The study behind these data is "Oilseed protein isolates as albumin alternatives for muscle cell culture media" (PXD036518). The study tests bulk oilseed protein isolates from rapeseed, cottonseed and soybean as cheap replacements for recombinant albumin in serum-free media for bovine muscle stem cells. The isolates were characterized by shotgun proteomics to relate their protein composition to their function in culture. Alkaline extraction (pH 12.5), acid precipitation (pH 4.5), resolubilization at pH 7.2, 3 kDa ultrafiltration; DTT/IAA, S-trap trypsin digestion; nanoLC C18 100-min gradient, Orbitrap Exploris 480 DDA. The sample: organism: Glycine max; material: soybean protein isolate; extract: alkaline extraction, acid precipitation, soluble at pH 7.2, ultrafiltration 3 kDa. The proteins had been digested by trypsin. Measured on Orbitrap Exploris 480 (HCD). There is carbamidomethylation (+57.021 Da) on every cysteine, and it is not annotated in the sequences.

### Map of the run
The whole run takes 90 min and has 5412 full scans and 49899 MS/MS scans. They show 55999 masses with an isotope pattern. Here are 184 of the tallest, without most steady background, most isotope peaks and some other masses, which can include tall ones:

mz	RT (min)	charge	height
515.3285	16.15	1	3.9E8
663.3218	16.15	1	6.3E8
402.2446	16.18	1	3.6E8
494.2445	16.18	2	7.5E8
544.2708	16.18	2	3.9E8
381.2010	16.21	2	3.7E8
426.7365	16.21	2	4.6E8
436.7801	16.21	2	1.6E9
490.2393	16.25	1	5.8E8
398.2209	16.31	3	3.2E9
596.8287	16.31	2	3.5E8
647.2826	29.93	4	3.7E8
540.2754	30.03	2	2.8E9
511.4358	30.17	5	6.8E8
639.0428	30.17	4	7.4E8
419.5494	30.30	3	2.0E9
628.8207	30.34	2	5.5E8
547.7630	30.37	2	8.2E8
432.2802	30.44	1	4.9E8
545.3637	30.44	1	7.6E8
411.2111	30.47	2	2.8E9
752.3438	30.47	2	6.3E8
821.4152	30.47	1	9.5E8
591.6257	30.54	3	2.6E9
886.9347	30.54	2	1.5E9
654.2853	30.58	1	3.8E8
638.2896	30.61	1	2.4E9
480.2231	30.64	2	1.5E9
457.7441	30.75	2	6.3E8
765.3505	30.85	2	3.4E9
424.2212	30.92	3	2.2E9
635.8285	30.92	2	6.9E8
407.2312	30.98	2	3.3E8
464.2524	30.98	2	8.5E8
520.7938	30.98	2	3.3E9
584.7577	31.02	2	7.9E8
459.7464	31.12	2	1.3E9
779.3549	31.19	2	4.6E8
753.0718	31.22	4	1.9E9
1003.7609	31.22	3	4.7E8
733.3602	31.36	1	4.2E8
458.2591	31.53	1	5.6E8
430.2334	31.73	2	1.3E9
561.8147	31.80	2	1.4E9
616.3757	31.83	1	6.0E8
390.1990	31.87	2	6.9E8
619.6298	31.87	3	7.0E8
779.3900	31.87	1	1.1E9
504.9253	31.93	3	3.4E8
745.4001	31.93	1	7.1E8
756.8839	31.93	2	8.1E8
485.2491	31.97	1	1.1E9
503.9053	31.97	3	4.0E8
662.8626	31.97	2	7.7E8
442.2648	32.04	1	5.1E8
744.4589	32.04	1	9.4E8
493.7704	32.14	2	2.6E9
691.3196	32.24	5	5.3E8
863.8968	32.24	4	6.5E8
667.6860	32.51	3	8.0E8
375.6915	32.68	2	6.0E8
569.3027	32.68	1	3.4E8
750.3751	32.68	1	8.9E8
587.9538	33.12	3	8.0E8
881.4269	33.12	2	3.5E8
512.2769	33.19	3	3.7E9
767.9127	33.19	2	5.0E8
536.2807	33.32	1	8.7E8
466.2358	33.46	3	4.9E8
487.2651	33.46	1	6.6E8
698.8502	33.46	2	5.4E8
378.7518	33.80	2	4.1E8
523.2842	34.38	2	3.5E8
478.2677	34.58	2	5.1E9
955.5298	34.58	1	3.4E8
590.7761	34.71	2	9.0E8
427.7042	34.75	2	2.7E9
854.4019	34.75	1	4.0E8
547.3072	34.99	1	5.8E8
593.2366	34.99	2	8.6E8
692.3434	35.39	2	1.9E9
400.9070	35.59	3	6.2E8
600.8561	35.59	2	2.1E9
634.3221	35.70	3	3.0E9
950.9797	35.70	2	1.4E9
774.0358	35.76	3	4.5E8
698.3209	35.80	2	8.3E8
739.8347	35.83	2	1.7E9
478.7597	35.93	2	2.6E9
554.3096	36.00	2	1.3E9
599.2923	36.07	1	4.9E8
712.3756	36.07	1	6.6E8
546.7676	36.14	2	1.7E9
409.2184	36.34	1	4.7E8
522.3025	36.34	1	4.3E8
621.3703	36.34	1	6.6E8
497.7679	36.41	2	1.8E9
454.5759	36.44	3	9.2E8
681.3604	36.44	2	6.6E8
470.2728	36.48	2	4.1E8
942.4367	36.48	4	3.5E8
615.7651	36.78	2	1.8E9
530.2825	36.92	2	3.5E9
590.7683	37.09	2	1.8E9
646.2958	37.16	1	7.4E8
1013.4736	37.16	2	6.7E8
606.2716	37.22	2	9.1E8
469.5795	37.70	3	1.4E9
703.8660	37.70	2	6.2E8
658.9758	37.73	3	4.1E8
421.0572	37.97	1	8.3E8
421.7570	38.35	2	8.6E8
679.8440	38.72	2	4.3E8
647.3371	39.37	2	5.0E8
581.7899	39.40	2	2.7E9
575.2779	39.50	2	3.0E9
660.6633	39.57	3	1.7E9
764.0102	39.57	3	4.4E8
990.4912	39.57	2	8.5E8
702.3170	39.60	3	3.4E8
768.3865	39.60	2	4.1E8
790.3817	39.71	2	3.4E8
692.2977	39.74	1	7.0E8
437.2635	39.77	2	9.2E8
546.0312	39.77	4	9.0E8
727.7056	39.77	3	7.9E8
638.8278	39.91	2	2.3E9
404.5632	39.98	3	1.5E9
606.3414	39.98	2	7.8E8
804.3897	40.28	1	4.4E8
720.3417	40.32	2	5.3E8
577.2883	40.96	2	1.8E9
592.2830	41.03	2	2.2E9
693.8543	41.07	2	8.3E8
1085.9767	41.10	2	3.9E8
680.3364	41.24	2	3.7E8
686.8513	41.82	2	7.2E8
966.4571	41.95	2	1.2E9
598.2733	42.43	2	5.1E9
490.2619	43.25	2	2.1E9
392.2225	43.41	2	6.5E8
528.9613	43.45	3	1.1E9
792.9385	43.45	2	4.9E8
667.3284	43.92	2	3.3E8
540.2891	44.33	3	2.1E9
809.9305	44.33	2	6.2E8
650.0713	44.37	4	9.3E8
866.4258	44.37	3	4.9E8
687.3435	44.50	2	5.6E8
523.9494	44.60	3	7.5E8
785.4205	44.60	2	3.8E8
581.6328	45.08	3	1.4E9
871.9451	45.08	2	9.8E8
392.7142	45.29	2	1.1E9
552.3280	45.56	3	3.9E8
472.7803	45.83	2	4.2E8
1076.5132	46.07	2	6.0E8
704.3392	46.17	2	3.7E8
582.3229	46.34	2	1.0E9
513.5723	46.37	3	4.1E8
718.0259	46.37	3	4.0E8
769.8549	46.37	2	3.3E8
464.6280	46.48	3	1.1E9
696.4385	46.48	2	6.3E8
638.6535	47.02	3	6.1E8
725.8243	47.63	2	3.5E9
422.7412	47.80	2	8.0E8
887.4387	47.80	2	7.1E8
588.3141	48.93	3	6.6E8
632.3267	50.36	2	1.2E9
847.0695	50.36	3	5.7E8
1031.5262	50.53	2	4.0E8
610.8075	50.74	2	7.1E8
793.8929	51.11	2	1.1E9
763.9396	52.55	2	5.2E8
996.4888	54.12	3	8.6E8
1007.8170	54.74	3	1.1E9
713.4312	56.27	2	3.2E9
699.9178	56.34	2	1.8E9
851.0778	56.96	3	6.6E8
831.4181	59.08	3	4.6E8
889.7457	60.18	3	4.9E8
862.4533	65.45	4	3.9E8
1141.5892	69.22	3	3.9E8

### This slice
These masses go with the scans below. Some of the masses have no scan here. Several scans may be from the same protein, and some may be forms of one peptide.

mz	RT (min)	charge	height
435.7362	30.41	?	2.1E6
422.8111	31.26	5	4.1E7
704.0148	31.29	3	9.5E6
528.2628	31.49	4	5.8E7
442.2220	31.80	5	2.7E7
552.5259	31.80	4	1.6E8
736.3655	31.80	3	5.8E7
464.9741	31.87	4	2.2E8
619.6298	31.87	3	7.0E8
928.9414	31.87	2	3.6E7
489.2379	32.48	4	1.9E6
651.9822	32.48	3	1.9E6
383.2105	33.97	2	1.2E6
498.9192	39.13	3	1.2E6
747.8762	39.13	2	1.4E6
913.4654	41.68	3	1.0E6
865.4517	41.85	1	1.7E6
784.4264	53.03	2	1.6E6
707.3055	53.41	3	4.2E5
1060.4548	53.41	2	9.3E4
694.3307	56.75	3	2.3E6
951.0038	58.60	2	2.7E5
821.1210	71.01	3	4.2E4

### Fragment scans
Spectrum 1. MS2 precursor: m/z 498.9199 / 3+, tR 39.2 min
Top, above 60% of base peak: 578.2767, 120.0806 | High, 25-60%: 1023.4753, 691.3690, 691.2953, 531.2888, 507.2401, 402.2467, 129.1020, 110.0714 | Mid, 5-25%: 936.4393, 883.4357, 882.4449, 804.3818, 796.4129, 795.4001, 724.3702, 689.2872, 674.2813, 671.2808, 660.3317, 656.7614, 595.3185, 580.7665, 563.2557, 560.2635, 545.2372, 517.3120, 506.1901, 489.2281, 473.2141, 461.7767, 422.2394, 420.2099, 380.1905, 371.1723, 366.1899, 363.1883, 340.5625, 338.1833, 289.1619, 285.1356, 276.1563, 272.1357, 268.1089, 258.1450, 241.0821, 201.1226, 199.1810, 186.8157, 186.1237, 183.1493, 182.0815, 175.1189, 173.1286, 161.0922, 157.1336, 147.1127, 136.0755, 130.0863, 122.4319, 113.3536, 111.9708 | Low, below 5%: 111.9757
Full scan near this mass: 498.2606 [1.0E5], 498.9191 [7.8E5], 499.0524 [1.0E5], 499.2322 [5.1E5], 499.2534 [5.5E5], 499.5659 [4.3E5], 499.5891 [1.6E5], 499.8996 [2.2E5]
Fragment assignments:
* 147.1127 = y1 +K
* 276.1563 = y2 +E
* 363.1883 = y3 +S
* 420.2099 = y4 +G
* 507.2401 = y5 +S
* 578.2767 = y6 +A
* 691.3690 = y7 +L
* 186.1237 = b2 +GK
* 691.2953 = b6
* 804.3818 = b7 +L
* 129.1020 = y1-18
* 130.0863 = y1-17
* 258.1450 = y2-18
* 489.2281 = y5-18
* 560.2635 = y6-18
* 545.2372 = b5-17
* 674.2813 = b6-17
* 506.1901 = internal DFNE
* 120.0806 = imm. F
Rank 1: GKDFNELLASGSEK 0.50; else GKDFNELIASGSEK 0.50

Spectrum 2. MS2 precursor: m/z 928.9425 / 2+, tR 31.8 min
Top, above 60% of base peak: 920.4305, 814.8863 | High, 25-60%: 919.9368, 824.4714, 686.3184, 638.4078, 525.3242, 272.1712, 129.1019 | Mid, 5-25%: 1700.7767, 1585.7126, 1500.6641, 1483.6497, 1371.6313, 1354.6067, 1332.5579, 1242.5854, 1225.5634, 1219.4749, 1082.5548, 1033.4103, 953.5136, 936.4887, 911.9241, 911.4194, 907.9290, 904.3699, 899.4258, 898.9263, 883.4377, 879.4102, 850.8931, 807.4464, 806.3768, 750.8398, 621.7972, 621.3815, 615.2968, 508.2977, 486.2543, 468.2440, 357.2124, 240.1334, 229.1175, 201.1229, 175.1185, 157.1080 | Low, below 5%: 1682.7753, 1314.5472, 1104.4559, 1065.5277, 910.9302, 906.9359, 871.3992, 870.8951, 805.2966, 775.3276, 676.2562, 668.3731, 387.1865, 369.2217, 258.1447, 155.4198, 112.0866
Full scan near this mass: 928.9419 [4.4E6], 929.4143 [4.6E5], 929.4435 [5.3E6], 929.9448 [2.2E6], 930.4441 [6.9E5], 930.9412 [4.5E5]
Fragment assignments:
* 175.1185 = y1 +R
* 272.1712 = y2 +P
* 525.3242 = y4 +PR
* 638.4078 = y5 +I
* 824.4714 = y7 +GE
* 953.5136 = y8 +E
* 1082.5548 = y9 +E
* 1242.5854 = y10 +C
* 621.7972 = y10^2
* 1371.6313 = y11 +E
* 686.3184 = y11^2
* 1500.6641 = y12 +E
* 750.8398 = y12^2
* 814.8863 = y13^2 +K
* 879.4102 = y14^2 +E
* 229.1175 = b2 +VE
* 357.2124 = b3 +K
* 486.2543 = b4 +E
* 615.2968 = b5 +E
* 775.3276 = b6 +C
* 904.3699 = b7 +E
* 1033.4103 = b8 +E
* 1219.4749 = b10 +GE
* 1332.5579 = b11 +I
* 1585.7126 = b13 +PR
* 1682.7753 = b14 +P
* 157.1080 = y1-18
* 508.2977 = y4-17
* 621.3815 = y5-17
* 807.4464 = y7-17
* 936.4887 = y8-17
* 1065.5277 = y9-17
* 1225.5634 = y10-17
* 1354.6067 = y11-17
* 1483.6497 = y12-17
* 806.3768 = y13-17^2
* 870.8951 = y14-17^2
* 468.2440 = b4-18
* 1314.5472 = b11-18
* 201.1229 = a2
* 919.9368 = prec-18^2
* 920.4305 = prec-17^2
* 240.1334 = internal EK-18
* 258.1447 = internal EK
* 387.1865 = internal EKE
* 112.0866 = imm. R-17
* 871.3992 = y14-17^2+i
Rank 1: VEKEECEEGEIPRPR 0.99

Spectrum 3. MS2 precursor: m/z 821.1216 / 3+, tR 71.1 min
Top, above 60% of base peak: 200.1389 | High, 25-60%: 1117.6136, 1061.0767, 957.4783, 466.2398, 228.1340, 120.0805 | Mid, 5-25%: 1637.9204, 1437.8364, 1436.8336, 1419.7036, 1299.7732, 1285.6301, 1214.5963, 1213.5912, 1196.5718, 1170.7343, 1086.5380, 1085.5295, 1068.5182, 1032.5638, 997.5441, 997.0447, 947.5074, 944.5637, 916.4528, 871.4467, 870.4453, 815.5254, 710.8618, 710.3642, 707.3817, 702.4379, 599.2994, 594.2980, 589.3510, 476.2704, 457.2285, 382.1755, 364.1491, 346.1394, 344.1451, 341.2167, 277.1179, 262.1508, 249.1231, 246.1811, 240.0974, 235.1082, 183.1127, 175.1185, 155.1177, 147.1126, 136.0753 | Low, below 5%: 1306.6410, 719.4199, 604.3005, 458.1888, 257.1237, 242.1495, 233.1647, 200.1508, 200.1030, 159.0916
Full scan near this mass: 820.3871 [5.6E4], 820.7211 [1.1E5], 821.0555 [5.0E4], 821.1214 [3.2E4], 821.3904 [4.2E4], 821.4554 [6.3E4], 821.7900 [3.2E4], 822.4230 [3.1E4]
Fragment assignments:
* 147.1126 = y1 +K
* 246.1811 = y2 +V
* 476.2704 = y4 +TE
* 589.3510 = y5 +L
* 702.4379 = y6 +L
* 815.5254 = y7 +L
* 944.5637 = y8 +E
* 1170.7343 = y10 +LI
* 1299.7732 = y11 +E
* 1436.8336 = y12 +H
* 947.5074 = y17^2
* 997.0447 = y18^2 +V
* 1032.5638 = y19^2 +A
* 1061.0767 = y20^2 +G
* 1117.6136 = y21^2 +L
* 228.1340 = b2 +NI
* 341.2167 = b3 +L
* 200.1389 = a2
* 242.1495 = internal LGA
* 997.5441 = y18^2+i
* 1437.8364 = y12+i
Rank 1: NILGAVGAEAEHELIELLLTEVK 0.99
Probable co-eluting peptide: FESFFLSSTEAQQSYLQGFSR/3 at m/z 820.39, with y1 175.1185, y2 262.1508, b2 277.1179, b3 364.1491, y4 466.2398, y5 594.2980, y6 707.3817, y7 870.4453, y8 957.4783, y9 1085.5295, y10 1213.5912

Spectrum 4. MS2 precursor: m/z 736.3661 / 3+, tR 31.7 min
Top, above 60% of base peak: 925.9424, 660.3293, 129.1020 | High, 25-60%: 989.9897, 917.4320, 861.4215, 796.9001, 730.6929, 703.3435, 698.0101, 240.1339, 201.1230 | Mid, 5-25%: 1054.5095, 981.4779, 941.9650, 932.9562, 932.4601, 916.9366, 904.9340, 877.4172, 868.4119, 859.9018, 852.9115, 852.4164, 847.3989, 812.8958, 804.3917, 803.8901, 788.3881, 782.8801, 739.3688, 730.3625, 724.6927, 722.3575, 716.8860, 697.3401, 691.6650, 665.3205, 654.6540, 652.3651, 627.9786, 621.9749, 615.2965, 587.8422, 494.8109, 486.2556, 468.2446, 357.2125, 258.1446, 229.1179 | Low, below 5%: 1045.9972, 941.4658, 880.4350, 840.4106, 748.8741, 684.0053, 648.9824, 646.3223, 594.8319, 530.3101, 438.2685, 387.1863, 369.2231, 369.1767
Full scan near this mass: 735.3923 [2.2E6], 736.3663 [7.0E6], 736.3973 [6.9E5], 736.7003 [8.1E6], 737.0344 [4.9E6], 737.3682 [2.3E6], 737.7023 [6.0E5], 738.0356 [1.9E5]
Against scan 2, this peptide measures about 350.21 Da heavier. Shared peaks include that scan's b2, b3, b4 and b5. Shifted by that mass, divided by the ion's charge: that scan's y10^2 to 796.9001 (y13^2 here), y11^2 to 861.4215 (y14^2 here), y12^2 to 925.9424 (y15^2 here), y13^2 to 989.9897 (y16^2 here), y14^2 to 1054.5095 (y17^2 here).
Fragment assignments:
* 369.2231 = y3 +PRP
* 438.2685 = y7^2
* 494.8109 = y8^2 +I
* 587.8422 = y10^2 +GE
* 652.3651 = y11^2 +E
* 716.8860 = y12^2 +E
* 796.9001 = y13^2 +C
* 861.4215 = y14^2 +E
* 925.9424 = y15^2 +E
* 989.9897 = y16^2 +K
* 660.3293 = y16^3
* 1054.5095 = y17^2 +E
* 703.3435 = y17^3
* 229.1179 = b2 +VE
* 357.2125 = b3 +K
* 486.2556 = b4 +E
* 615.2965 = b5 +E
* 788.3881 = y13-17^2
* 852.4164 = y14-18^2
* 852.9115 = y14-17^2
* 916.9366 = y15-18^2
* 917.4320 = y15-17^2
* 981.4779 = y16-17^2
* 1045.9972 = y17-17^2
* 468.2446 = b4-18
* 201.1230 = a2
* 730.3625 = prec-18^3
* 730.6929 = prec-17^3
* 240.1339 = internal EK-18
* 258.1446 = internal EK
* 369.1767 = internal EKE-18
* 387.1863 = internal EKE
Rank 1: VEKEECEEGEIPRPRPRP 0.99

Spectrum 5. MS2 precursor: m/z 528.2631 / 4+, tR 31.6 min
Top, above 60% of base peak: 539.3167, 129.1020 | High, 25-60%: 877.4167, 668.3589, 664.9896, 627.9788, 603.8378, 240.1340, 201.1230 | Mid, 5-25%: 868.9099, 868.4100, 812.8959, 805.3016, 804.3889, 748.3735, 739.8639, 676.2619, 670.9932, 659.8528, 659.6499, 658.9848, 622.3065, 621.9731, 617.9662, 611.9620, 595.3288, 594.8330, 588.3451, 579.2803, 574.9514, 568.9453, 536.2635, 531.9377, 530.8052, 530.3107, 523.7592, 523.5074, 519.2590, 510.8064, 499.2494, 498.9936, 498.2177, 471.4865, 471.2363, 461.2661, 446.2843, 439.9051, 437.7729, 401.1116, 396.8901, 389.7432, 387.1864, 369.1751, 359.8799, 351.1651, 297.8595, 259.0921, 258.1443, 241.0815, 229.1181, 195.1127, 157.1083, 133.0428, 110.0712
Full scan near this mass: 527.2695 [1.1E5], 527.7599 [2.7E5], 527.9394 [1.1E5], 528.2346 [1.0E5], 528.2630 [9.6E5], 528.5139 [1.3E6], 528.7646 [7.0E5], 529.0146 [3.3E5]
Relative to scan 4, the neutral mass is about 97.05 Da lighter. The peaks in common include scan 4's b2. Shifted by that mass, divided by the ion's charge: scan 4's y7^2 to 389.7432 (y6^2 here), y8^2 to 446.2843 (y7^2 here), y10^2 to 539.3167 (y9^2 here), y11^2 to 603.8378 (y10^2 here), y12^2 to 668.3589 (y11^2 here).
Fragment assignments:
* 389.7432 = y6^2
* 446.2843 = y7^2 +I
* 297.8595 = y7^3
* 510.8064 = y8^2 +E
* 539.3167 = y9^2 +G
* 359.8799 = y9^3
* 603.8378 = y10^2 +E
* 668.3589 = y11^2 +E
* 748.3735 = y12^2 +C
* 499.2494 = y12^3
* 812.8959 = y13^2 +E
* 877.4167 = y14^2 +E
* 627.9788 = y15^3 +K
* 471.2363 = y15^4
* 670.9932 = y16^3 +E
* 229.1181 = b2 +VE
* 157.1083 = y1-18
* 437.7729 = y7-17^2
* 530.3107 = y9-18^2
* 530.8052 = y9-17^2
* 594.8330 = y10-18^2
* 595.3288 = y10-17^2
* 739.8639 = y12-17^2
* 804.3889 = y13-17^2
* 868.4100 = y14-18^2
* 868.9099 = y14-17^2
* 201.1230 = a2
* 523.7592 = prec-18^4
* 240.1340 = internal EK-18
* 241.0815 = internal EE-18
* 258.1443 = internal EK
* 259.0921 = internal EE
* 369.1751 = internal EKE-18
* 387.1864 = internal EKE
* 133.0428 = imm. C(cam)
* 471.4865 = y15^4+i
Rank 1: VEKEECEEGEIPRPRPR 0.99

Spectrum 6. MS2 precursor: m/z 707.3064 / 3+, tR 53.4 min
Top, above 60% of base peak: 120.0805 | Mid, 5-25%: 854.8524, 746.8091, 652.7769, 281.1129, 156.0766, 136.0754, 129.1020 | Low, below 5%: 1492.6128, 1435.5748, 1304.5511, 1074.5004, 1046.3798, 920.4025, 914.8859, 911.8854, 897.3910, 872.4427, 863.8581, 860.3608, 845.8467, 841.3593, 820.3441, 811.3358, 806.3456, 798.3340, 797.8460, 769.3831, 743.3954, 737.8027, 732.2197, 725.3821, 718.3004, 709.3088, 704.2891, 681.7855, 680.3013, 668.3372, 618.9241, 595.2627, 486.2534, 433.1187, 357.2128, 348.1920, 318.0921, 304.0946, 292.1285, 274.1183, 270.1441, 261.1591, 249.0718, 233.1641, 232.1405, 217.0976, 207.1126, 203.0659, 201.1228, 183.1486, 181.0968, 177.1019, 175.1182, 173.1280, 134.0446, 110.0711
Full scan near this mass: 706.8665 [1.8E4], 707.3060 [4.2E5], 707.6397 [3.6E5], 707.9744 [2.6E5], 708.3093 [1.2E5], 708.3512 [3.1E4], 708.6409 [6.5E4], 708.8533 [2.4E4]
Fragment assignments:
* 134.0446 = y1 +D
* 281.1129 = y2 +F
* 357.2128 = b3 +KVE
* 486.2534 = b4 +E
* 743.3954 = b6 +KE
* 872.4427 = b7 +E
* 1074.5004 = b9 +SD
* 595.2627 = b10^2 +D
* 1304.5511 = b11 +D
* 652.7769 = b11^2
* 1435.5748 = b12 +M
* 718.3004 = b12^2
* 1492.6128 = b13 +G
* 746.8091 = b13^2
* 820.3441 = b14^2 +F
* 863.8581 = b15^2 +S
* 920.4025 = b16^2 +L
* 725.3821 = b6-18
* 737.8027 = b13-18^2
* 811.3358 = b14-18^2
* 854.8524 = b15-18^2
* 911.8854 = b16-17^2
* 173.1280 = internal SL-28
* 201.1228 = internal SL
* 203.0659 = internal SD
* 233.1641 = internal LF-28
* 261.1591 = internal LF
* 274.1183 = internal GFS-18
* 292.1285 = internal GFS
* 304.0946 = internal DMG
* 318.0921 = internal SDD
* 348.1920 = internal FSL
* 433.1187 = internal SDDD
* 120.0805 = imm. F
Rank 1: KVEEKEESDDDMGFSLFD 0.99

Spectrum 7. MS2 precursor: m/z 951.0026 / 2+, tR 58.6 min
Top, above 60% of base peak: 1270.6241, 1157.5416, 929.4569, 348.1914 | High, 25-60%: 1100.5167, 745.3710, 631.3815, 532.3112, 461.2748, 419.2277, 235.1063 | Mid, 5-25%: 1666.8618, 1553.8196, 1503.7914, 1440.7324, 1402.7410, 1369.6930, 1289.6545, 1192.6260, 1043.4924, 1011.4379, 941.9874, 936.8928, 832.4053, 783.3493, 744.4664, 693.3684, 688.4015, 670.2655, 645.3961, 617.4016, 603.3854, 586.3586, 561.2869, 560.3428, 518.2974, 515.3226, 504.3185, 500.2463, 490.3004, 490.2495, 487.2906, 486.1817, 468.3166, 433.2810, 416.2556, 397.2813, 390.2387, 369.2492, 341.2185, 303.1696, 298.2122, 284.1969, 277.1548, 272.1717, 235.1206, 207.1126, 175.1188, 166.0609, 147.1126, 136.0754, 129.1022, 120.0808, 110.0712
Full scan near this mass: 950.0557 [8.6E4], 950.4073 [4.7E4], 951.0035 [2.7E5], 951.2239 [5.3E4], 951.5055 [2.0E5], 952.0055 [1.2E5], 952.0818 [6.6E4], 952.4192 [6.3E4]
Fragment assignments:
* 147.1126 = y1 +K
* 490.2495 = y4 +DDI
* 561.2869 = y5 +A
* 745.3710 = y7 +PS
* 832.4053 = y8 +S
* 929.4569 = y9 +P
* 1043.4924 = y10 +N
* 1100.5167 = y11 +G
* 1157.5416 = y12 +G
* 1270.6241 = y13 +L
* 1369.6930 = y14 +V
* 1440.7324 = y15 +A
* 1553.8196 = y16 +L
* 235.1063 = b2 +AY
* 348.1914 = b3 +L
* 461.2748 = b4 +L
* 532.3112 = b5 +A
* 631.3815 = b6 +V
* 744.4664 = b7 +L
* 129.1022 = y1-18
* 207.1126 = a2
* 433.2810 = a4
* 504.3185 = a5
* 603.3854 = a6
* 277.1548 = internal YL
* 284.1969 = internal LAV
* 298.2122 = internal LLA
* 341.2185 = internal AVLG
* 390.2387 = internal YLL
* 397.2813 = internal LLAV
* 486.1817 = internal PSADD
* 136.0754 = imm. Y
Rank 1: AYLLAVLGGNPSPSADDIK 0.99

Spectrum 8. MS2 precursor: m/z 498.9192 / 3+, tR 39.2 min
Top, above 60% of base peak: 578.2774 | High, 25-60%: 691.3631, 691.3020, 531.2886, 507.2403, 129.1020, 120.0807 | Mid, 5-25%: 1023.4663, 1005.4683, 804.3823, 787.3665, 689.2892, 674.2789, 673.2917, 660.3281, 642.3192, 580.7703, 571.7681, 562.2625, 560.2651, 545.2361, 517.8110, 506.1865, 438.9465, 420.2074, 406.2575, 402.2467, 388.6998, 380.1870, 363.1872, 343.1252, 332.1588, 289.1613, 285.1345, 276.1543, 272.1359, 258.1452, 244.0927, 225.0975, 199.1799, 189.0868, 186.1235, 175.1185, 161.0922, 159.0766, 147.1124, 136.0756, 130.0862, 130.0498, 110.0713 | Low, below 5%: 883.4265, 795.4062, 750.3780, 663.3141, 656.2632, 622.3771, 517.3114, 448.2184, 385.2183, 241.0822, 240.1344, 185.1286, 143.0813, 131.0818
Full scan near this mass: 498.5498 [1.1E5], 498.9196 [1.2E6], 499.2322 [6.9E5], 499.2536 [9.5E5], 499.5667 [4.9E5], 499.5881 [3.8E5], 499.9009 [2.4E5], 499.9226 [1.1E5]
Fragment assignments:
* 147.1124 = y1 +K
* 276.1543 = y2 +E
* 363.1872 = y3 +S
* 420.2074 = y4 +G
* 507.2403 = y5 +S
* 578.2774 = y6 +A
* 691.3631 = y7 +L
* 186.1235 = b2 +GK
* 448.2184 = b4 +DF
* 562.2625 = b5 +N
* 691.3020 = b6 +E
* 804.3823 = b7 +L
* 129.1020 = y1-18
* 130.0862 = y1-17
* 258.1452 = y2-18
* 560.2651 = y6-18
* 545.2361 = b5-17
* 673.2917 = b6-18
* 674.2789 = b6-17
* 787.3665 = b7-17
* 131.0818 = internal AS-28
* 159.0766 = internal AS
* 185.1286 = internal LA
* 244.0927 = internal NE
* 506.1865 = internal DFNE
* 120.0807 = imm. F
Rank 1: GKDFNELLASGSEK 0.50; else GKDFNELIASGSEK 0.50

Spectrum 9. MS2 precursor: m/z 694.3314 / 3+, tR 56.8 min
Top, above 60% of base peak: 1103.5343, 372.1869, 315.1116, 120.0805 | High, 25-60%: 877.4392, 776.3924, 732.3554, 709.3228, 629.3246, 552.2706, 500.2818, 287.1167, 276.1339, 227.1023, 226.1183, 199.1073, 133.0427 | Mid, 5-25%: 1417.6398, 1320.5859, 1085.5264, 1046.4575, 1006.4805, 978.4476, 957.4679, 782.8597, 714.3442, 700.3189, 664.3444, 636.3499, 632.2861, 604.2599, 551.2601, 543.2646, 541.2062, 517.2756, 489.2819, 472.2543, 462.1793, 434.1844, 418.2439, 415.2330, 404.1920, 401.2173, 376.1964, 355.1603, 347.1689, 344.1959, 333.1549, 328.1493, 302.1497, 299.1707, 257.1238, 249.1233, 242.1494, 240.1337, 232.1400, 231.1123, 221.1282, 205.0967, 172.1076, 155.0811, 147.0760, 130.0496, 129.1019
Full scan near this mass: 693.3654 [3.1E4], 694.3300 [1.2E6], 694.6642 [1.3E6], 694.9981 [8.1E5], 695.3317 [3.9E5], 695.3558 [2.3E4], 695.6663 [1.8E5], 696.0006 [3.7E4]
Fragment assignments: no assignments
Rank 1: unidentified

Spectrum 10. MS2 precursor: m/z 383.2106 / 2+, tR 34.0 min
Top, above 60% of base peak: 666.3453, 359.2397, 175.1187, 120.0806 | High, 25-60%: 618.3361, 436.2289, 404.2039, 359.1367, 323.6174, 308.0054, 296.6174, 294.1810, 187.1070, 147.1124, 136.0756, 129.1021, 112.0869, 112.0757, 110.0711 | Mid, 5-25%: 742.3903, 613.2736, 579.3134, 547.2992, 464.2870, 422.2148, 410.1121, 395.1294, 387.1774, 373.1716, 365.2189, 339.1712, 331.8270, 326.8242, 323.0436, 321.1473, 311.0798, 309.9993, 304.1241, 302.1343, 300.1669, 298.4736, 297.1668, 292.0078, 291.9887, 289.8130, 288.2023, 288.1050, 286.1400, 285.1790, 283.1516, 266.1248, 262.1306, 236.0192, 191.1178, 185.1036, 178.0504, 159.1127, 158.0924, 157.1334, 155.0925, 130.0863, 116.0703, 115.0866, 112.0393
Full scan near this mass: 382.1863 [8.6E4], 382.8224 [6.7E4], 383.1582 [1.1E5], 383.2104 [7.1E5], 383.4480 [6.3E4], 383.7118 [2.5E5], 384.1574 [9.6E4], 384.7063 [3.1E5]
Fragment assignments:
* 147.1124 = y1 +K
* 294.1810 = y2 +F
* 365.2189 = y3 +A
* 464.2870 = y4 +V
* 579.3134 = y5 +D
* 666.3453 = y6 +S
* 187.1070 = b2 +VS
* 302.1343 = b3 +D
* 129.1021 = y1-18
* 130.0863 = y1-17
* 159.1127 = a2
* 286.1400 = internal DVA
* 373.1716 = internal SDVA
* 120.0806 = imm. F
Rank 1: VSDVAFK 0.85; else VSADVFK 0.10

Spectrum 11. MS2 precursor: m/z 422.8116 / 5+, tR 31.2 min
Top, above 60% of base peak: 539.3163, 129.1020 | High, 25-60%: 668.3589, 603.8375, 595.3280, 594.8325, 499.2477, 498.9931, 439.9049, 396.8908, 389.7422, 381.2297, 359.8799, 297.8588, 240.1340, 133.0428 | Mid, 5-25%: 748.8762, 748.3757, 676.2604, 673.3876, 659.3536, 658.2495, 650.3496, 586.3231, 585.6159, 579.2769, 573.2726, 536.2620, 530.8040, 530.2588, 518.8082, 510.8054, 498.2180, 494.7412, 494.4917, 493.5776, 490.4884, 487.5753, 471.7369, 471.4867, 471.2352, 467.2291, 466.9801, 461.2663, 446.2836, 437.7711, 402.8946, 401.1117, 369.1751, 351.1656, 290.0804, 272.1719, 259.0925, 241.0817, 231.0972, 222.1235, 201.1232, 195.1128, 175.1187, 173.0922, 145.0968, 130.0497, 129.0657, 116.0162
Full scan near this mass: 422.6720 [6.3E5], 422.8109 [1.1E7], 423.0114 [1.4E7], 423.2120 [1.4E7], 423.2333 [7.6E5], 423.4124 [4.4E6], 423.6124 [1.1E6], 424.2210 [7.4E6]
The same neutral mass as scan 5, at another charge and at about the same time. Recurring here: that scan's y7^3, y8^2, y9^2, y9^3, y10^2, y11^2, y12^2 and y12^3.
Fragment assignments:
* 175.1187 = y1 +R
* 272.1719 = y2 +P
* 389.7422 = y6^2
* 446.2836 = y7^2 +I
* 297.8588 = y7^3
* 510.8054 = y8^2 +E
* 539.3163 = y9^2 +G
* 359.8799 = y9^3
* 603.8375 = y10^2 +E
* 402.8946 = y10^3
* 668.3589 = y11^2 +E
* 748.3757 = y12^2 +C
* 499.2477 = y12^3
* 381.2297 = y6-17^2
* 437.7711 = y7-17^2
* 530.8040 = y9-17^2
* 594.8325 = y10-18^2
* 595.3280 = y10-17^2
* 659.3536 = y11-18^2
* 201.1232 = a2
* 231.0972 = internal EE-28
* 241.0817 = internal EE-18
* 259.0925 = internal EE
* 290.0804 = internal EC
* 133.0428 = imm. C(cam)
* 748.8762 = y12^2+i
Rank 1: VEKEECEEGEIPRPRPR 0.99

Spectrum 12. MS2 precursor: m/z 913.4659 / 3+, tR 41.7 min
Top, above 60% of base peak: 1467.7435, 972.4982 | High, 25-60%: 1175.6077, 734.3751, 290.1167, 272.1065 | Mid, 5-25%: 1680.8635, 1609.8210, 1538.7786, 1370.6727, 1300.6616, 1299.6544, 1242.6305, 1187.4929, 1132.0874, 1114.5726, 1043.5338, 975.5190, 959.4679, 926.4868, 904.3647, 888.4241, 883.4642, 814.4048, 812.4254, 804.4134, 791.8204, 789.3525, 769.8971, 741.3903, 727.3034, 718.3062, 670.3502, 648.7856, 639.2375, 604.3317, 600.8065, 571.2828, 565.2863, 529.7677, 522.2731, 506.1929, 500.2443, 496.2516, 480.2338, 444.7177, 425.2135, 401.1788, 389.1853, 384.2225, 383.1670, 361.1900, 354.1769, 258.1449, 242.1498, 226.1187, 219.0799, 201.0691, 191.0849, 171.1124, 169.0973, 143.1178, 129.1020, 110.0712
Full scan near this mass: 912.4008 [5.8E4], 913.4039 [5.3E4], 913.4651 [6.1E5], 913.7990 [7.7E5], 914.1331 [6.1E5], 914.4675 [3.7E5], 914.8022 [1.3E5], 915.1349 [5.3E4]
Fragment assignments:
* 604.3317 = y5
* 804.4134 = y7 +AE
* 972.4982 = y9 +PA
* 1043.5338 = y10 +A
* 522.2731 = y10^2
* 1114.5726 = y11 +A
* 1242.6305 = y13 +GA
* 1299.6544 = y14 +G
* 1467.7435 = y16 +PA
* 734.3751 = y16^2
* 1538.7786 = y17 +A
* 769.8971 = y17^2
* 1609.8210 = y18 +A
* 1680.8635 = y19 +A
* 975.5190 = y22^2 +VAV
* 1132.0874 = y27^2
* 1175.6077 = y28^2 +S
* 219.0799 = b2 +MS
* 290.1167 = b3 +A
* 389.1853 = b4 +V
* 789.3525 = b10
* 888.4241 = b11 +V
* 959.4679 = b12 +A
* 129.1020 = y1-18
* 258.1449 = y2-18
* 201.0691 = b2-18
* 272.1065 = b3-18
* 191.0849 = a2
* 361.1900 = a4
* 143.1178 = internal AV-28
* 169.0973 = internal AP
* 171.1124 = internal AV
* 226.1187 = internal PAG
* 242.1498 = internal AAV
* 354.1769 = internal PAGGA
* 425.2135 = internal PAGGAA
* 1300.6616 = y14+i
Rank 1: MSAVSGGGAAVAVAAAPAGGAAAPAAEAKEEK 0.99

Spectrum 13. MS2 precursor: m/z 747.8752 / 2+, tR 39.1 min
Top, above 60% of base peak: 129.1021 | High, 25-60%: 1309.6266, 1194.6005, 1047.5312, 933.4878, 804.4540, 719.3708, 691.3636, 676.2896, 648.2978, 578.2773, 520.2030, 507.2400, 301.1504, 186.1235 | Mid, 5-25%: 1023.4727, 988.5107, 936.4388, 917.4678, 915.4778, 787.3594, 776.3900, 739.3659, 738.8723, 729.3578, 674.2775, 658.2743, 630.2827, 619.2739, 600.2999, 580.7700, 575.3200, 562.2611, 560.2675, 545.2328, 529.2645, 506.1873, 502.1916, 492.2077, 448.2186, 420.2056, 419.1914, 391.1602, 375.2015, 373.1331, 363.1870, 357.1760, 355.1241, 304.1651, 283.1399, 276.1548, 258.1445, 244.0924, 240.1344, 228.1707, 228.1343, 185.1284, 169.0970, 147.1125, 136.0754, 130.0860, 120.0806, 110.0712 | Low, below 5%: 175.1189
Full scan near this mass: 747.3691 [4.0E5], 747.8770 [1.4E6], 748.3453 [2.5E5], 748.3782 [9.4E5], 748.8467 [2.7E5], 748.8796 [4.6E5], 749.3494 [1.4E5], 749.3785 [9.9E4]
Fragment assignments:
* 147.1125 = y1 +K
* 276.1548 = y2 +E
* 363.1870 = y3 +S
* 420.2056 = y4 +G
* 507.2400 = y5 +S
* 578.2773 = y6 +A
* 691.3636 = y7 +L
* 933.4878 = y9 +EL
* 1047.5312 = y10 +N
* 1194.6005 = y11 +F
* 1309.6266 = y12 +D
* 719.3708 = y13^2 +K
* 186.1235 = b2 +GK
* 301.1504 = b3 +D
* 448.2186 = b4 +F
* 562.2611 = b5 +N
* 917.4678 = b8 +ELL
* 988.5107 = b9 +A
* 129.1021 = y1-18
* 130.0860 = y1-17
* 258.1445 = y2-18
* 560.2675 = y6-18
* 915.4778 = y9-18
* 169.0970 = b2-17
* 283.1399 = b3-18
* 545.2328 = b5-17
* 674.2775 = b6-17
* 787.3594 = b7-17
* 529.2645 = b10-18^2
* 738.8723 = prec-18^2
* 739.3659 = prec-17^2
* 185.1284 = internal LA
* 244.0924 = internal NE
* 357.1760 = internal NEL
* 391.1602 = internal FNE
* 506.1873 = internal DFNE
* 120.0806 = imm. F
Rank 1: GKDFNELLASGSEK 0.50; else GKDFNELIASGSEK 0.50

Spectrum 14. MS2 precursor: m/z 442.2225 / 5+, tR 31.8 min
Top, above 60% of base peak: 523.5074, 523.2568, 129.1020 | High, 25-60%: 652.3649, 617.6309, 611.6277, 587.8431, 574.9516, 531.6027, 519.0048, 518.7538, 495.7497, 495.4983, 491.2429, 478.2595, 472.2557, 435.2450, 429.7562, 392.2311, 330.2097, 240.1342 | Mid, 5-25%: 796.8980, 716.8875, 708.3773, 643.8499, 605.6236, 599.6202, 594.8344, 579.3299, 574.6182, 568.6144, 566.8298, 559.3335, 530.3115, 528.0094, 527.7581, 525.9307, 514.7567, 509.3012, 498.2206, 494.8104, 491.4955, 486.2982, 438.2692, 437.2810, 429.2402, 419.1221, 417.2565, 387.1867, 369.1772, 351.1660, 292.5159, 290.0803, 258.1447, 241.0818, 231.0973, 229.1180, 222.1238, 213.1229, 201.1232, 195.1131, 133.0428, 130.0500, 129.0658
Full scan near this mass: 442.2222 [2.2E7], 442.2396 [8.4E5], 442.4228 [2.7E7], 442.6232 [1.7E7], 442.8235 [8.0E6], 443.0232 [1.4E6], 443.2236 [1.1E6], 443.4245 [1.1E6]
Same neutral mass as scan 4, in a different charge state and at about the same time. Recurring here: scan 4's b2, y7^2, y8^2, y10^2, y11^2, y12^2 and y13^2.
Fragment assignments:
* 438.2692 = y7^2
* 292.5159 = y7^3
* 494.8104 = y8^2 +I
* 330.2097 = y8^3
* 559.3335 = y9^2 +E
* 587.8431 = y10^2 +G
* 392.2311 = y10^3
* 652.3649 = y11^2 +E
* 435.2450 = y11^3
* 716.8875 = y12^2 +E
* 478.2595 = y12^3
* 796.8980 = y13^2 +C
* 531.6027 = y13^3
* 574.6182 = y14^3 +E
* 617.6309 = y15^3 +E
* 229.1180 = b2 +VE
* 429.7562 = y7-17^2
* 486.2982 = y8-17^2
* 579.3299 = y10-17^2
* 643.8499 = y11-17^2
* 708.3773 = y12-17^2
* 201.1232 = a2
* 369.1772 = internal EKE-18
* 387.1867 = internal EKE
* 419.1221 = internal EEC
* 133.0428 = imm. C(cam)
* 574.9516 = y14^3+i
Rank 1: VEKEECEEGEIPRPRPRP 0.99

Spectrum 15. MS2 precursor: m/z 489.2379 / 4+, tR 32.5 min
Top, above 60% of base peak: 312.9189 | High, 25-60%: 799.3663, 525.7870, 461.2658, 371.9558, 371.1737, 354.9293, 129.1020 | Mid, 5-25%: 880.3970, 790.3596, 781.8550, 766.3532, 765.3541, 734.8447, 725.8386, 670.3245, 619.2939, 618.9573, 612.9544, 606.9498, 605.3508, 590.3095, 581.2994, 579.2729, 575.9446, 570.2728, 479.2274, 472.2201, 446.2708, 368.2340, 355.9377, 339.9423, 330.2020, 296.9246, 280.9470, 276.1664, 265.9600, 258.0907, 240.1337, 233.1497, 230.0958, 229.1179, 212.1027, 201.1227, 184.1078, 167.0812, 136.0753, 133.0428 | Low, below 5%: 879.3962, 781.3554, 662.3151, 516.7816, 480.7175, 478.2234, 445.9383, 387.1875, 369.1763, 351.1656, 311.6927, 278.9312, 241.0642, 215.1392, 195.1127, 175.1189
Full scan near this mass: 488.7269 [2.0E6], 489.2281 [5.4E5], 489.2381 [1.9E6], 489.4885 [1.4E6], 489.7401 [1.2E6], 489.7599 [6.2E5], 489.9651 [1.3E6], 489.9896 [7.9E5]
Compared with scan 2, the neutral mass is about 97.05 Da heavier. Recurring here: that scan's b2. Shifted by that mass, divided by the ion's charge: that scan's y10^2 to 670.3245 (y11^2 here), y11^2 to 734.8447 (y12^2 here), y12^2 to 799.3663 (y13^2 here).
Fragment assignments:
* 311.6927 = y5^2
* 368.2340 = y6^2 +I
* 461.2658 = y8^2 +GE
* 525.7870 = y9^2 +E
* 590.3095 = y10^2 +E
* 670.3245 = y11^2 +C
* 734.8447 = y12^2 +E
* 799.3663 = y13^2 +E
* 575.9446 = y14^3 +K
* 618.9573 = y15^3 +E
* 229.1179 = b2 +VE
* 605.3508 = y5-17
* 516.7816 = y9-18^2
* 581.2994 = y10-18^2
* 725.8386 = y12-18^2
* 790.3596 = y13-18^2
* 201.1227 = a2
* 369.1763 = internal EKE-18
* 387.1875 = internal EKE
* 133.0428 = imm. C(cam)
* 619.2939 = y15^3+i
Rank 1: VEKEECEEGEIPRPRP 0.99

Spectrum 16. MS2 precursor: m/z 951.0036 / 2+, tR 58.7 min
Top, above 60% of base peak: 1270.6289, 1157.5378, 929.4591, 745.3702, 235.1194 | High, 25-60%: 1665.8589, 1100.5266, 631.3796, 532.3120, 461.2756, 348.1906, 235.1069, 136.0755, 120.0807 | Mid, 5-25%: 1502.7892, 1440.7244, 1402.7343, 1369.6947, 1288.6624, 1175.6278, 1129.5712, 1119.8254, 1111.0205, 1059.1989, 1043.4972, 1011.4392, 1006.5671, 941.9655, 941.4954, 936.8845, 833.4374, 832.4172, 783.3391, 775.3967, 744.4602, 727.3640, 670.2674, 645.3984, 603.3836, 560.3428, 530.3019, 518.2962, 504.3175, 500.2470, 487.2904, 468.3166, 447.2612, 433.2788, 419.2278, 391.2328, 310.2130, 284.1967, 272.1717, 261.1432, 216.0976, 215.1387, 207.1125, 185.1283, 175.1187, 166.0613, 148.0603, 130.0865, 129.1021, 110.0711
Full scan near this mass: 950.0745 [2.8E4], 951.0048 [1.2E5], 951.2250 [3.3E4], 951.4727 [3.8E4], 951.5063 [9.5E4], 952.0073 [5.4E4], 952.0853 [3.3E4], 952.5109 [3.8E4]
The same precursor as scan 7 and at about the same time. Shared peaks include scan 7's y7, y9, y10, y11, y12, y13, y14 and y15.
Fragment assignments:
* 745.3702 = y7
* 929.4591 = y9 +PS
* 1043.4972 = y10 +N
* 1100.5266 = y11 +G
* 1157.5378 = y12 +G
* 1270.6289 = y13 +L
* 1369.6947 = y14 +V
* 1440.7244 = y15 +A
* 235.1069 = b2 +AY
* 348.1906 = b3 +L
* 461.2756 = b4 +L
* 532.3120 = b5 +A
* 631.3796 = b6 +V
* 744.4602 = b7 +L
* 129.1021 = y1-18
* 130.0865 = y1-17
* 727.3640 = y7-18
* 207.1125 = a2
* 433.2788 = a4
* 504.3175 = a5
* 603.3836 = a6
* 185.1283 = internal LA
* 284.1967 = internal LAV
* 136.0755 = imm. Y
Rank 1: AYLLAVLGGNPSPSADDIK 0.99

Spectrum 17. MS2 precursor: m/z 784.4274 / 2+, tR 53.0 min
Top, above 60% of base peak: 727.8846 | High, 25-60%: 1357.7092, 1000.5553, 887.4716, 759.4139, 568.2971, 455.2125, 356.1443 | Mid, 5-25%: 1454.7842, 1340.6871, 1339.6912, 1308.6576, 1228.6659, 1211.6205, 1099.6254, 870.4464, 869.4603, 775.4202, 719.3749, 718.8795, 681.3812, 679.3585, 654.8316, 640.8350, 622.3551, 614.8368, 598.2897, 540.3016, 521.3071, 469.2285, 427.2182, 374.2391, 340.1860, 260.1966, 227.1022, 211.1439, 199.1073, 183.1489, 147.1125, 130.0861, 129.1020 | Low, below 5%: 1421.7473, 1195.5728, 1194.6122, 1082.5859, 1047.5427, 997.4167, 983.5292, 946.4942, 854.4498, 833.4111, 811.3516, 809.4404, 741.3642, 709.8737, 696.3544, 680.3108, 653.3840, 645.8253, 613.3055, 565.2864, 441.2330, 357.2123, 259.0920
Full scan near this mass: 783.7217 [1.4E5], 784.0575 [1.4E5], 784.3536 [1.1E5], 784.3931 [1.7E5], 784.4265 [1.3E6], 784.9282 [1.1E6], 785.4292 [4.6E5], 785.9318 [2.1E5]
Fragment assignments: no assignments
Rank 1: no peptide assigned

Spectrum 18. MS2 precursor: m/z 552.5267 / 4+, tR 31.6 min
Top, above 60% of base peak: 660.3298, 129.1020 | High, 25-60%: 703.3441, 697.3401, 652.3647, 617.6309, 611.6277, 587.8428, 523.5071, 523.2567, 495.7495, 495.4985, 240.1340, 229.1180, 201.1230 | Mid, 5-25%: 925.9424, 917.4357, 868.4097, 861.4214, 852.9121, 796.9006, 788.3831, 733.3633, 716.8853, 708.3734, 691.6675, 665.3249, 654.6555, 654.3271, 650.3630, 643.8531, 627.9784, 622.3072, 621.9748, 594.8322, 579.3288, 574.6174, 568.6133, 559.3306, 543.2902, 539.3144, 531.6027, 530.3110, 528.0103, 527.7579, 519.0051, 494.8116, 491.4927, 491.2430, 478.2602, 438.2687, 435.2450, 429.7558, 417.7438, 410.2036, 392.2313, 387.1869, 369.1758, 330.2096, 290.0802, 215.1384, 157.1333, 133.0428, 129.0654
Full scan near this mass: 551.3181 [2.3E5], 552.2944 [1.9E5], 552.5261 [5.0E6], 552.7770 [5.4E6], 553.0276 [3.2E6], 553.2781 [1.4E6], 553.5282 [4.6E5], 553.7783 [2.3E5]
Same neutral mass as scan 4, in a different charge state and at about the same time. The peaks in common include scan 4's y10^2, y11^2, y12^2, y13^2, y14^2, y15^2, y16^3 and y17^3.
Fragment assignments:
* 438.2687 = y7^2
* 494.8116 = y8^2 +I
* 330.2096 = y8^3
* 559.3306 = y9^2 +E
* 587.8428 = y10^2 +G
* 392.2313 = y10^3
* 652.3647 = y11^2 +E
* 435.2450 = y11^3
* 716.8853 = y12^2 +E
* 478.2602 = y12^3
* 796.9006 = y13^2 +C
* 531.6027 = y13^3
* 861.4214 = y14^2 +E
* 574.6174 = y14^3
* 925.9424 = y15^2 +E
* 617.6309 = y15^3
* 660.3298 = y16^3 +K
* 495.4985 = y16^4
* 703.3441 = y17^3 +E
* 527.7579 = y17^4
* 229.1180 = b2 +VE
* 429.7558 = y7-17^2
* 579.3288 = y10-17^2
* 643.8531 = y11-17^2
* 708.3734 = y12-17^2
* 788.3831 = y13-17^2
* 852.9121 = y14-17^2
* 917.4357 = y15-17^2
* 201.1230 = a2
* 290.0802 = internal EC
* 369.1758 = internal EKE-18
* 387.1869 = internal EKE
* 133.0428 = imm. C(cam)
* 495.7495 = y16^4+i
* 528.0103 = y17^4+i
Rank 1: VEKEECEEGEIPRPRPRP 0.99

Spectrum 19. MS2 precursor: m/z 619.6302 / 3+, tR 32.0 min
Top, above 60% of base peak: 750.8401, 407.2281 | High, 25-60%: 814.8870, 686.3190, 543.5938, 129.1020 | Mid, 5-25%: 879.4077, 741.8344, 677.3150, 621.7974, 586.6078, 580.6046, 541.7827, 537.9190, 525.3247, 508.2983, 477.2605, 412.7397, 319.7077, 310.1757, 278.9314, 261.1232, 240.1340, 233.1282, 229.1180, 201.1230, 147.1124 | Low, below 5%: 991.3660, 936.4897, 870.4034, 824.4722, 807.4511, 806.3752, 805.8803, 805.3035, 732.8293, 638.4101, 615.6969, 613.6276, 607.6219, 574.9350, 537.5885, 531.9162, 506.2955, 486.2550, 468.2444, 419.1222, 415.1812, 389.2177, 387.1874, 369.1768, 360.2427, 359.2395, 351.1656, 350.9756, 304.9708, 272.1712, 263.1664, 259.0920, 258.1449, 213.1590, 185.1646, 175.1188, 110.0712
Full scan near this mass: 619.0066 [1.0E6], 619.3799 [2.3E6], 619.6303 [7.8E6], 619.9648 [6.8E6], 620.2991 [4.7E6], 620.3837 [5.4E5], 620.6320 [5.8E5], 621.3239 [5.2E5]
Same neutral mass as scan 2, in a different charge state and at about the same time. Shared peaks include that scan's y4, y5, y7, y10^2, y11^2, y12^2, y13^2 and y14^2.
Fragment assignments:
* 175.1188 = y1 +R
* 272.1712 = y2 +P
* 525.3247 = y4 +PR
* 263.1664 = y4^2
* 638.4101 = y5 +I
* 319.7077 = y5^2
* 824.4722 = y7 +GE
* 412.7397 = y7^2
* 477.2605 = y8^2 +E
* 541.7827 = y9^2 +E
* 621.7974 = y10^2 +C
* 686.3190 = y11^2 +E
* 750.8401 = y12^2 +E
* 814.8870 = y13^2 +K
* 543.5938 = y13^3
* 879.4077 = y14^2 +E
* 586.6078 = y14^3
* 229.1180 = b2 +VE
* 486.2550 = b4 +KE
* 508.2983 = y4-17
* 807.4511 = y7-17
* 936.4897 = y8-17
* 677.3150 = y11-18^2
* 741.8344 = y12-18^2
* 805.8803 = y13-18^2
* 806.3752 = y13-17^2
* 870.4034 = y14-18^2
* 468.2444 = b4-18
* 201.1230 = a2
* 613.6276 = prec-18^3
* 240.1340 = internal EK-18
* 258.1449 = internal EK
* 259.0920 = internal EE
* 369.1768 = internal EKE-18
* 387.1874 = internal EKE
* 419.1222 = internal EEC
Rank 1: VEKEECEEGEIPRPR 0.99

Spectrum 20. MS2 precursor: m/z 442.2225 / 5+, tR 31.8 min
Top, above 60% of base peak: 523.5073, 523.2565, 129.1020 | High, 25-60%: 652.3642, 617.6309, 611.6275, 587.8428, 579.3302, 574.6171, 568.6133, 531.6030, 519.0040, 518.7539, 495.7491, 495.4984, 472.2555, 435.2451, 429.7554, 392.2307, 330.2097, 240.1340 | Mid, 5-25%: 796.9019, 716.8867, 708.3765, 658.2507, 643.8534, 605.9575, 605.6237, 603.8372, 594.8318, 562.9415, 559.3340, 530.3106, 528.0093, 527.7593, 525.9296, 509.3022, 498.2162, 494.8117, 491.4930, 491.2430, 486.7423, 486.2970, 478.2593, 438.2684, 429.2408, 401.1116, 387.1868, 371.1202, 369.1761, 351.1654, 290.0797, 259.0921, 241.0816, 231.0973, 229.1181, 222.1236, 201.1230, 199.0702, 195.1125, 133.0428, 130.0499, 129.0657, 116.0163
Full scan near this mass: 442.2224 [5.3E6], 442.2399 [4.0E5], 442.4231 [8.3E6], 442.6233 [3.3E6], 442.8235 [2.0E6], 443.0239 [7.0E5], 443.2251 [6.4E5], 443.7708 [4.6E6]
Same precursor as scan 14 and at about the same time. The peaks in common include scan 14's y11^2, y11^3, y12^2, y12^3, y13^2, y13^3, y14^3 and y15^3.
Fragment assignments:
* 438.2684 = y7^2
* 494.8117 = y8^2 +I
* 330.2097 = y8^3
* 559.3340 = y9^2 +E
* 587.8428 = y10^2 +G
* 392.2307 = y10^3
* 652.3642 = y11^2 +E
* 435.2451 = y11^3
* 716.8867 = y12^2 +E
* 478.2593 = y12^3
* 796.9019 = y13^2 +C
* 531.6030 = y13^3
* 574.6171 = y14^3 +E
* 617.6309 = y15^3 +E
* 229.1181 = b2 +VE
* 429.7554 = y7-17^2
* 486.2970 = y8-17^2
* 579.3302 = y10-17^2
* 643.8534 = y11-17^2
* 708.3765 = y12-17^2
* 201.1230 = a2
* 369.1761 = internal EKE-18
* 387.1868 = internal EKE
* 133.0428 = imm. C(cam)
Rank 1: VEKEECEEGEIPRPRPRP 0.99

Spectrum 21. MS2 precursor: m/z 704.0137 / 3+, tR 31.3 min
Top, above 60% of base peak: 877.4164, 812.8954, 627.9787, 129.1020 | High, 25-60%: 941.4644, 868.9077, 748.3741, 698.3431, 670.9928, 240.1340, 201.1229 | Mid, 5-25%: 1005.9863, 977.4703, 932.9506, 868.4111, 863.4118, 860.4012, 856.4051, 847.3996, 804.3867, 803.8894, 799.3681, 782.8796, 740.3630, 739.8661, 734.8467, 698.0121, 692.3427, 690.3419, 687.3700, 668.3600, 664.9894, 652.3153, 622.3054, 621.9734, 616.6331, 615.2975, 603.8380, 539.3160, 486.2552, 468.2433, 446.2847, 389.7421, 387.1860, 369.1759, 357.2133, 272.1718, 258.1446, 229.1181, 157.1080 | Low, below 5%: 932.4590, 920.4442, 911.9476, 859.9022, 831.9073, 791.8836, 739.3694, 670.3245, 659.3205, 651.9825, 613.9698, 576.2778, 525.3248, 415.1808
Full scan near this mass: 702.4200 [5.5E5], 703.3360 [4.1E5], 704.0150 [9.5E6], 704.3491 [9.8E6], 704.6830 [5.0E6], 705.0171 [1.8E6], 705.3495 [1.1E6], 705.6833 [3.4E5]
The same neutral mass as scan 11, at another charge and at about the same time. The peaks in common include that scan's y2, y6^2, y7^2, y9^2, y10^2, y11^2 and y12^2.
Fragment assignments:
* 272.1718 = y2 +PR
* 525.3248 = y4 +PR
* 389.7421 = y6^2 +PR
* 446.2847 = y7^2 +I
* 539.3160 = y9^2 +GE
* 603.8380 = y10^2 +E
* 668.3600 = y11^2 +E
* 748.3741 = y12^2 +C
* 812.8954 = y13^2 +E
* 877.4164 = y14^2 +E
* 941.4644 = y15^2 +K
* 627.9787 = y15^3
* 1005.9863 = y16^2 +E
* 670.9928 = y16^3
* 229.1181 = b2 +VE
* 357.2133 = b3 +K
* 486.2552 = b4 +E
* 615.2975 = b5 +E
* 157.1080 = y1-18
* 739.3694 = y12-18^2
* 739.8661 = y12-17^2
* 803.8894 = y13-18^2
* 804.3867 = y13-17^2
* 868.4111 = y14-18^2
* 868.9077 = y14-17^2
* 932.4590 = y15-18^2
* 932.9506 = y15-17^2
* 468.2433 = b4-18
* 201.1229 = a2
* 698.0121 = prec-18^3
* 698.3431 = prec-17^3
* 240.1340 = internal EK-18
* 258.1446 = internal EK
* 369.1759 = internal EKE-18
* 387.1860 = internal EKE
* 740.3630 = y12-17^2+i
Rank 1: VEKEECEEGEIPRPRPR 0.99

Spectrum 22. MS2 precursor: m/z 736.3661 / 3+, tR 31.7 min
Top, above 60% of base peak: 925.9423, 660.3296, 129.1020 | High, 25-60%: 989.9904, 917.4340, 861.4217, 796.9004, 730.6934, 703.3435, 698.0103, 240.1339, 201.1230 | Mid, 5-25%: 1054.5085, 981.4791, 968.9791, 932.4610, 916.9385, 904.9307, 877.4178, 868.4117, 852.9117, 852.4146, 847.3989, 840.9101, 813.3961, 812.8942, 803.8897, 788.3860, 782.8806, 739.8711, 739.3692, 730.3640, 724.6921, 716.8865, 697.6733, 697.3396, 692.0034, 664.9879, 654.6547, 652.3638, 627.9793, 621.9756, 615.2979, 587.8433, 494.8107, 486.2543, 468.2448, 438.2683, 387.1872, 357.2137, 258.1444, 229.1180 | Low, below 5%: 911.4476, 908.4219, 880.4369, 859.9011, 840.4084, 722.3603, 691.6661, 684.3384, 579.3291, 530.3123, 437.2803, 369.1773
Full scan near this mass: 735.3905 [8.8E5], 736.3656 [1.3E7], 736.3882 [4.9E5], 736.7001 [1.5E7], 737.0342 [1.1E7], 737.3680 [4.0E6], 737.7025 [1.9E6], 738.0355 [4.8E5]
Same precursor as scan 4 and at about the same time. Recurring here: scan 4's y12^2, y13^2, y14^2, y15^2, y16^2, y16^3, y17^2 and y17^3.
Fragment assignments:
* 438.2683 = y7^2
* 494.8107 = y8^2 +I
* 587.8433 = y10^2 +GE
* 652.3638 = y11^2 +E
* 716.8865 = y12^2 +E
* 796.9004 = y13^2 +C
* 861.4217 = y14^2 +E
* 925.9423 = y15^2 +E
* 989.9904 = y16^2 +K
* 660.3296 = y16^3
* 1054.5085 = y17^2 +E
* 703.3435 = y17^3
* 229.1180 = b2 +VE
* 357.2137 = b3 +K
* 486.2543 = b4 +E
* 615.2979 = b5 +E
* 579.3291 = y10-17^2
* 788.3860 = y13-17^2
* 852.4146 = y14-18^2
* 852.9117 = y14-17^2
* 916.9385 = y15-18^2
* 917.4340 = y15-17^2
* 981.4791 = y16-17^2
* 468.2448 = b4-18
* 201.1230 = a2
* 730.3640 = prec-18^3
* 730.6934 = prec-17^3
* 240.1339 = internal EK-18
* 258.1444 = internal EK
* 369.1773 = internal EKE-18
* 387.1872 = internal EKE
Rank 1: VEKEECEEGEIPRPRPRP 0.99

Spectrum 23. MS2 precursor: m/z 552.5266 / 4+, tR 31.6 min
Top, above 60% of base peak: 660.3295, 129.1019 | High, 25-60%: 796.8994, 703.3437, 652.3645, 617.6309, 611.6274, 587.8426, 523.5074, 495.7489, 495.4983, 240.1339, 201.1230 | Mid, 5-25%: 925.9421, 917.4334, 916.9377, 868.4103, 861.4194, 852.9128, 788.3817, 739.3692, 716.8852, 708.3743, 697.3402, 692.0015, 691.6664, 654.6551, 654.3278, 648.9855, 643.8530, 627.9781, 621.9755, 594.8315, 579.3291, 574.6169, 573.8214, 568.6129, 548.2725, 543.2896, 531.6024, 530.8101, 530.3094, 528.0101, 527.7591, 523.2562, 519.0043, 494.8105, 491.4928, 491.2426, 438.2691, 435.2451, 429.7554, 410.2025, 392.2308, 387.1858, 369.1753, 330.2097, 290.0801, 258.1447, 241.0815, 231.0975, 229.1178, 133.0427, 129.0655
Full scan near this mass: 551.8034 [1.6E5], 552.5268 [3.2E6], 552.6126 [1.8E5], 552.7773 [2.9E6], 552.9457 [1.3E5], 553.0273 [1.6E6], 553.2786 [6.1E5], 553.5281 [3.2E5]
Same precursor as scan 18 and at about the same time. Shared peaks include that scan's y14^2, y14^3, y15^2, y15^3, y16^3, y16^4, y17^3 and y17^4.
Fragment assignments:
* 438.2691 = y7^2
* 494.8105 = y8^2 +I
* 330.2097 = y8^3
* 587.8426 = y10^2 +GE
* 392.2308 = y10^3
* 652.3645 = y11^2 +E
* 435.2451 = y11^3
* 716.8852 = y12^2 +E
* 796.8994 = y13^2 +C
* 531.6024 = y13^3
* 861.4194 = y14^2 +E
* 574.6169 = y14^3
* 925.9421 = y15^2 +E
* 617.6309 = y15^3
* 660.3295 = y16^3 +K
* 495.4983 = y16^4
* 703.3437 = y17^3 +E
* 527.7591 = y17^4
* 229.1178 = b2 +VE
* 429.7554 = y7-17^2
* 579.3291 = y10-17^2
* 643.8530 = y11-17^2
* 708.3743 = y12-17^2
* 788.3817 = y13-17^2
* 852.9128 = y14-17^2
* 916.9377 = y15-18^2
* 917.4334 = y15-17^2
* 201.1230 = a2
* 548.2725 = prec-17^4
* 240.1339 = internal EK-18
* 258.1447 = internal EK
* 290.0801 = internal EC
* 369.1753 = internal EKE-18
* 387.1858 = internal EKE
* 133.0427 = imm. C(cam)
* 495.7489 = y16^4+i
* 528.0101 = y17^4+i
Rank 1: VEKEECEEGEIPRPRPRP 0.99

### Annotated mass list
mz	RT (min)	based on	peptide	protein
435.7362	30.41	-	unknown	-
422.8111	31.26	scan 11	VEKEECEEGEIPRPRPR	CG-3
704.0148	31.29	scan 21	VEKEECEEGEIPRPRPR	CG-3
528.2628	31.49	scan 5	VEKEECEEGEIPRPRPR	CG-3
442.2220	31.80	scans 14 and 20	VEKEECEEGEIPRPRPRP	CG-3
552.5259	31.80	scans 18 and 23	VEKEECEEGEIPRPRPRP	CG-3
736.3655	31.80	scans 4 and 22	VEKEECEEGEIPRPRPRP	CG-3
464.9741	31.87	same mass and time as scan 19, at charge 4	VEKEECEEGEIPRPR	CG-3
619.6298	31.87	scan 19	VEKEECEEGEIPRPR	CG-3
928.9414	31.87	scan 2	VEKEECEEGEIPRPR	CG-3
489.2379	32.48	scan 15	VEKEECEEGEIPRPRP	CG-3
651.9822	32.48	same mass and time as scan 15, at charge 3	VEKEECEEGEIPRPRP	CG-3
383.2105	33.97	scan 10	VSDVAFK	ATP synthase subunit d, mitochondrial (C6SYC1)
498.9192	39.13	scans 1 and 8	GKDFNELLASGSEK (I or L uncertain)	Uncharacterized protein (K7M324)
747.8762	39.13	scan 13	GKDFNELLASGSEK (I or L uncertain)	Uncharacterized protein (K7M324)
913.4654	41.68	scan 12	MSAVSGGGAAVAVAAAPAGGAAAPAAEAKEEK	a variant or close relative of Uncharacterized protein (K7M324)
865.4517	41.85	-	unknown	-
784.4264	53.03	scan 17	unknown	-
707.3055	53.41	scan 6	KVEEKEESDDDMGFSLFD	Uncharacterized protein (K7M324)
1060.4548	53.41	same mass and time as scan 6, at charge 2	KVEEKEESDDDMGFSLFD	Uncharacterized protein (K7M324)
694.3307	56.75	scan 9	unknown	-
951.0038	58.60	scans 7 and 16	AYLLAVLGGNPSPSADDIK	Uncharacterized protein (K7M324)
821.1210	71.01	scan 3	NILGAVGAEAEHELIELLLTEVK	Uncharacterized protein (K7M324)

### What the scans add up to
- Scans 1, 3, 6, 7, 8, 12, 13 and 16: 5 peptides of Uncharacterized protein (GLYMA_13G318200, K7M324) or of its close relatives.
- Scans 2, 4, 5, 11, 14, 15, 18, 19, 20, 21, 22 and 23: 4 peptides of Beta-conglycinin alpha subunit 1 (CG-3, P0DO16). These scans cover residues 63-80 of its 605 residues.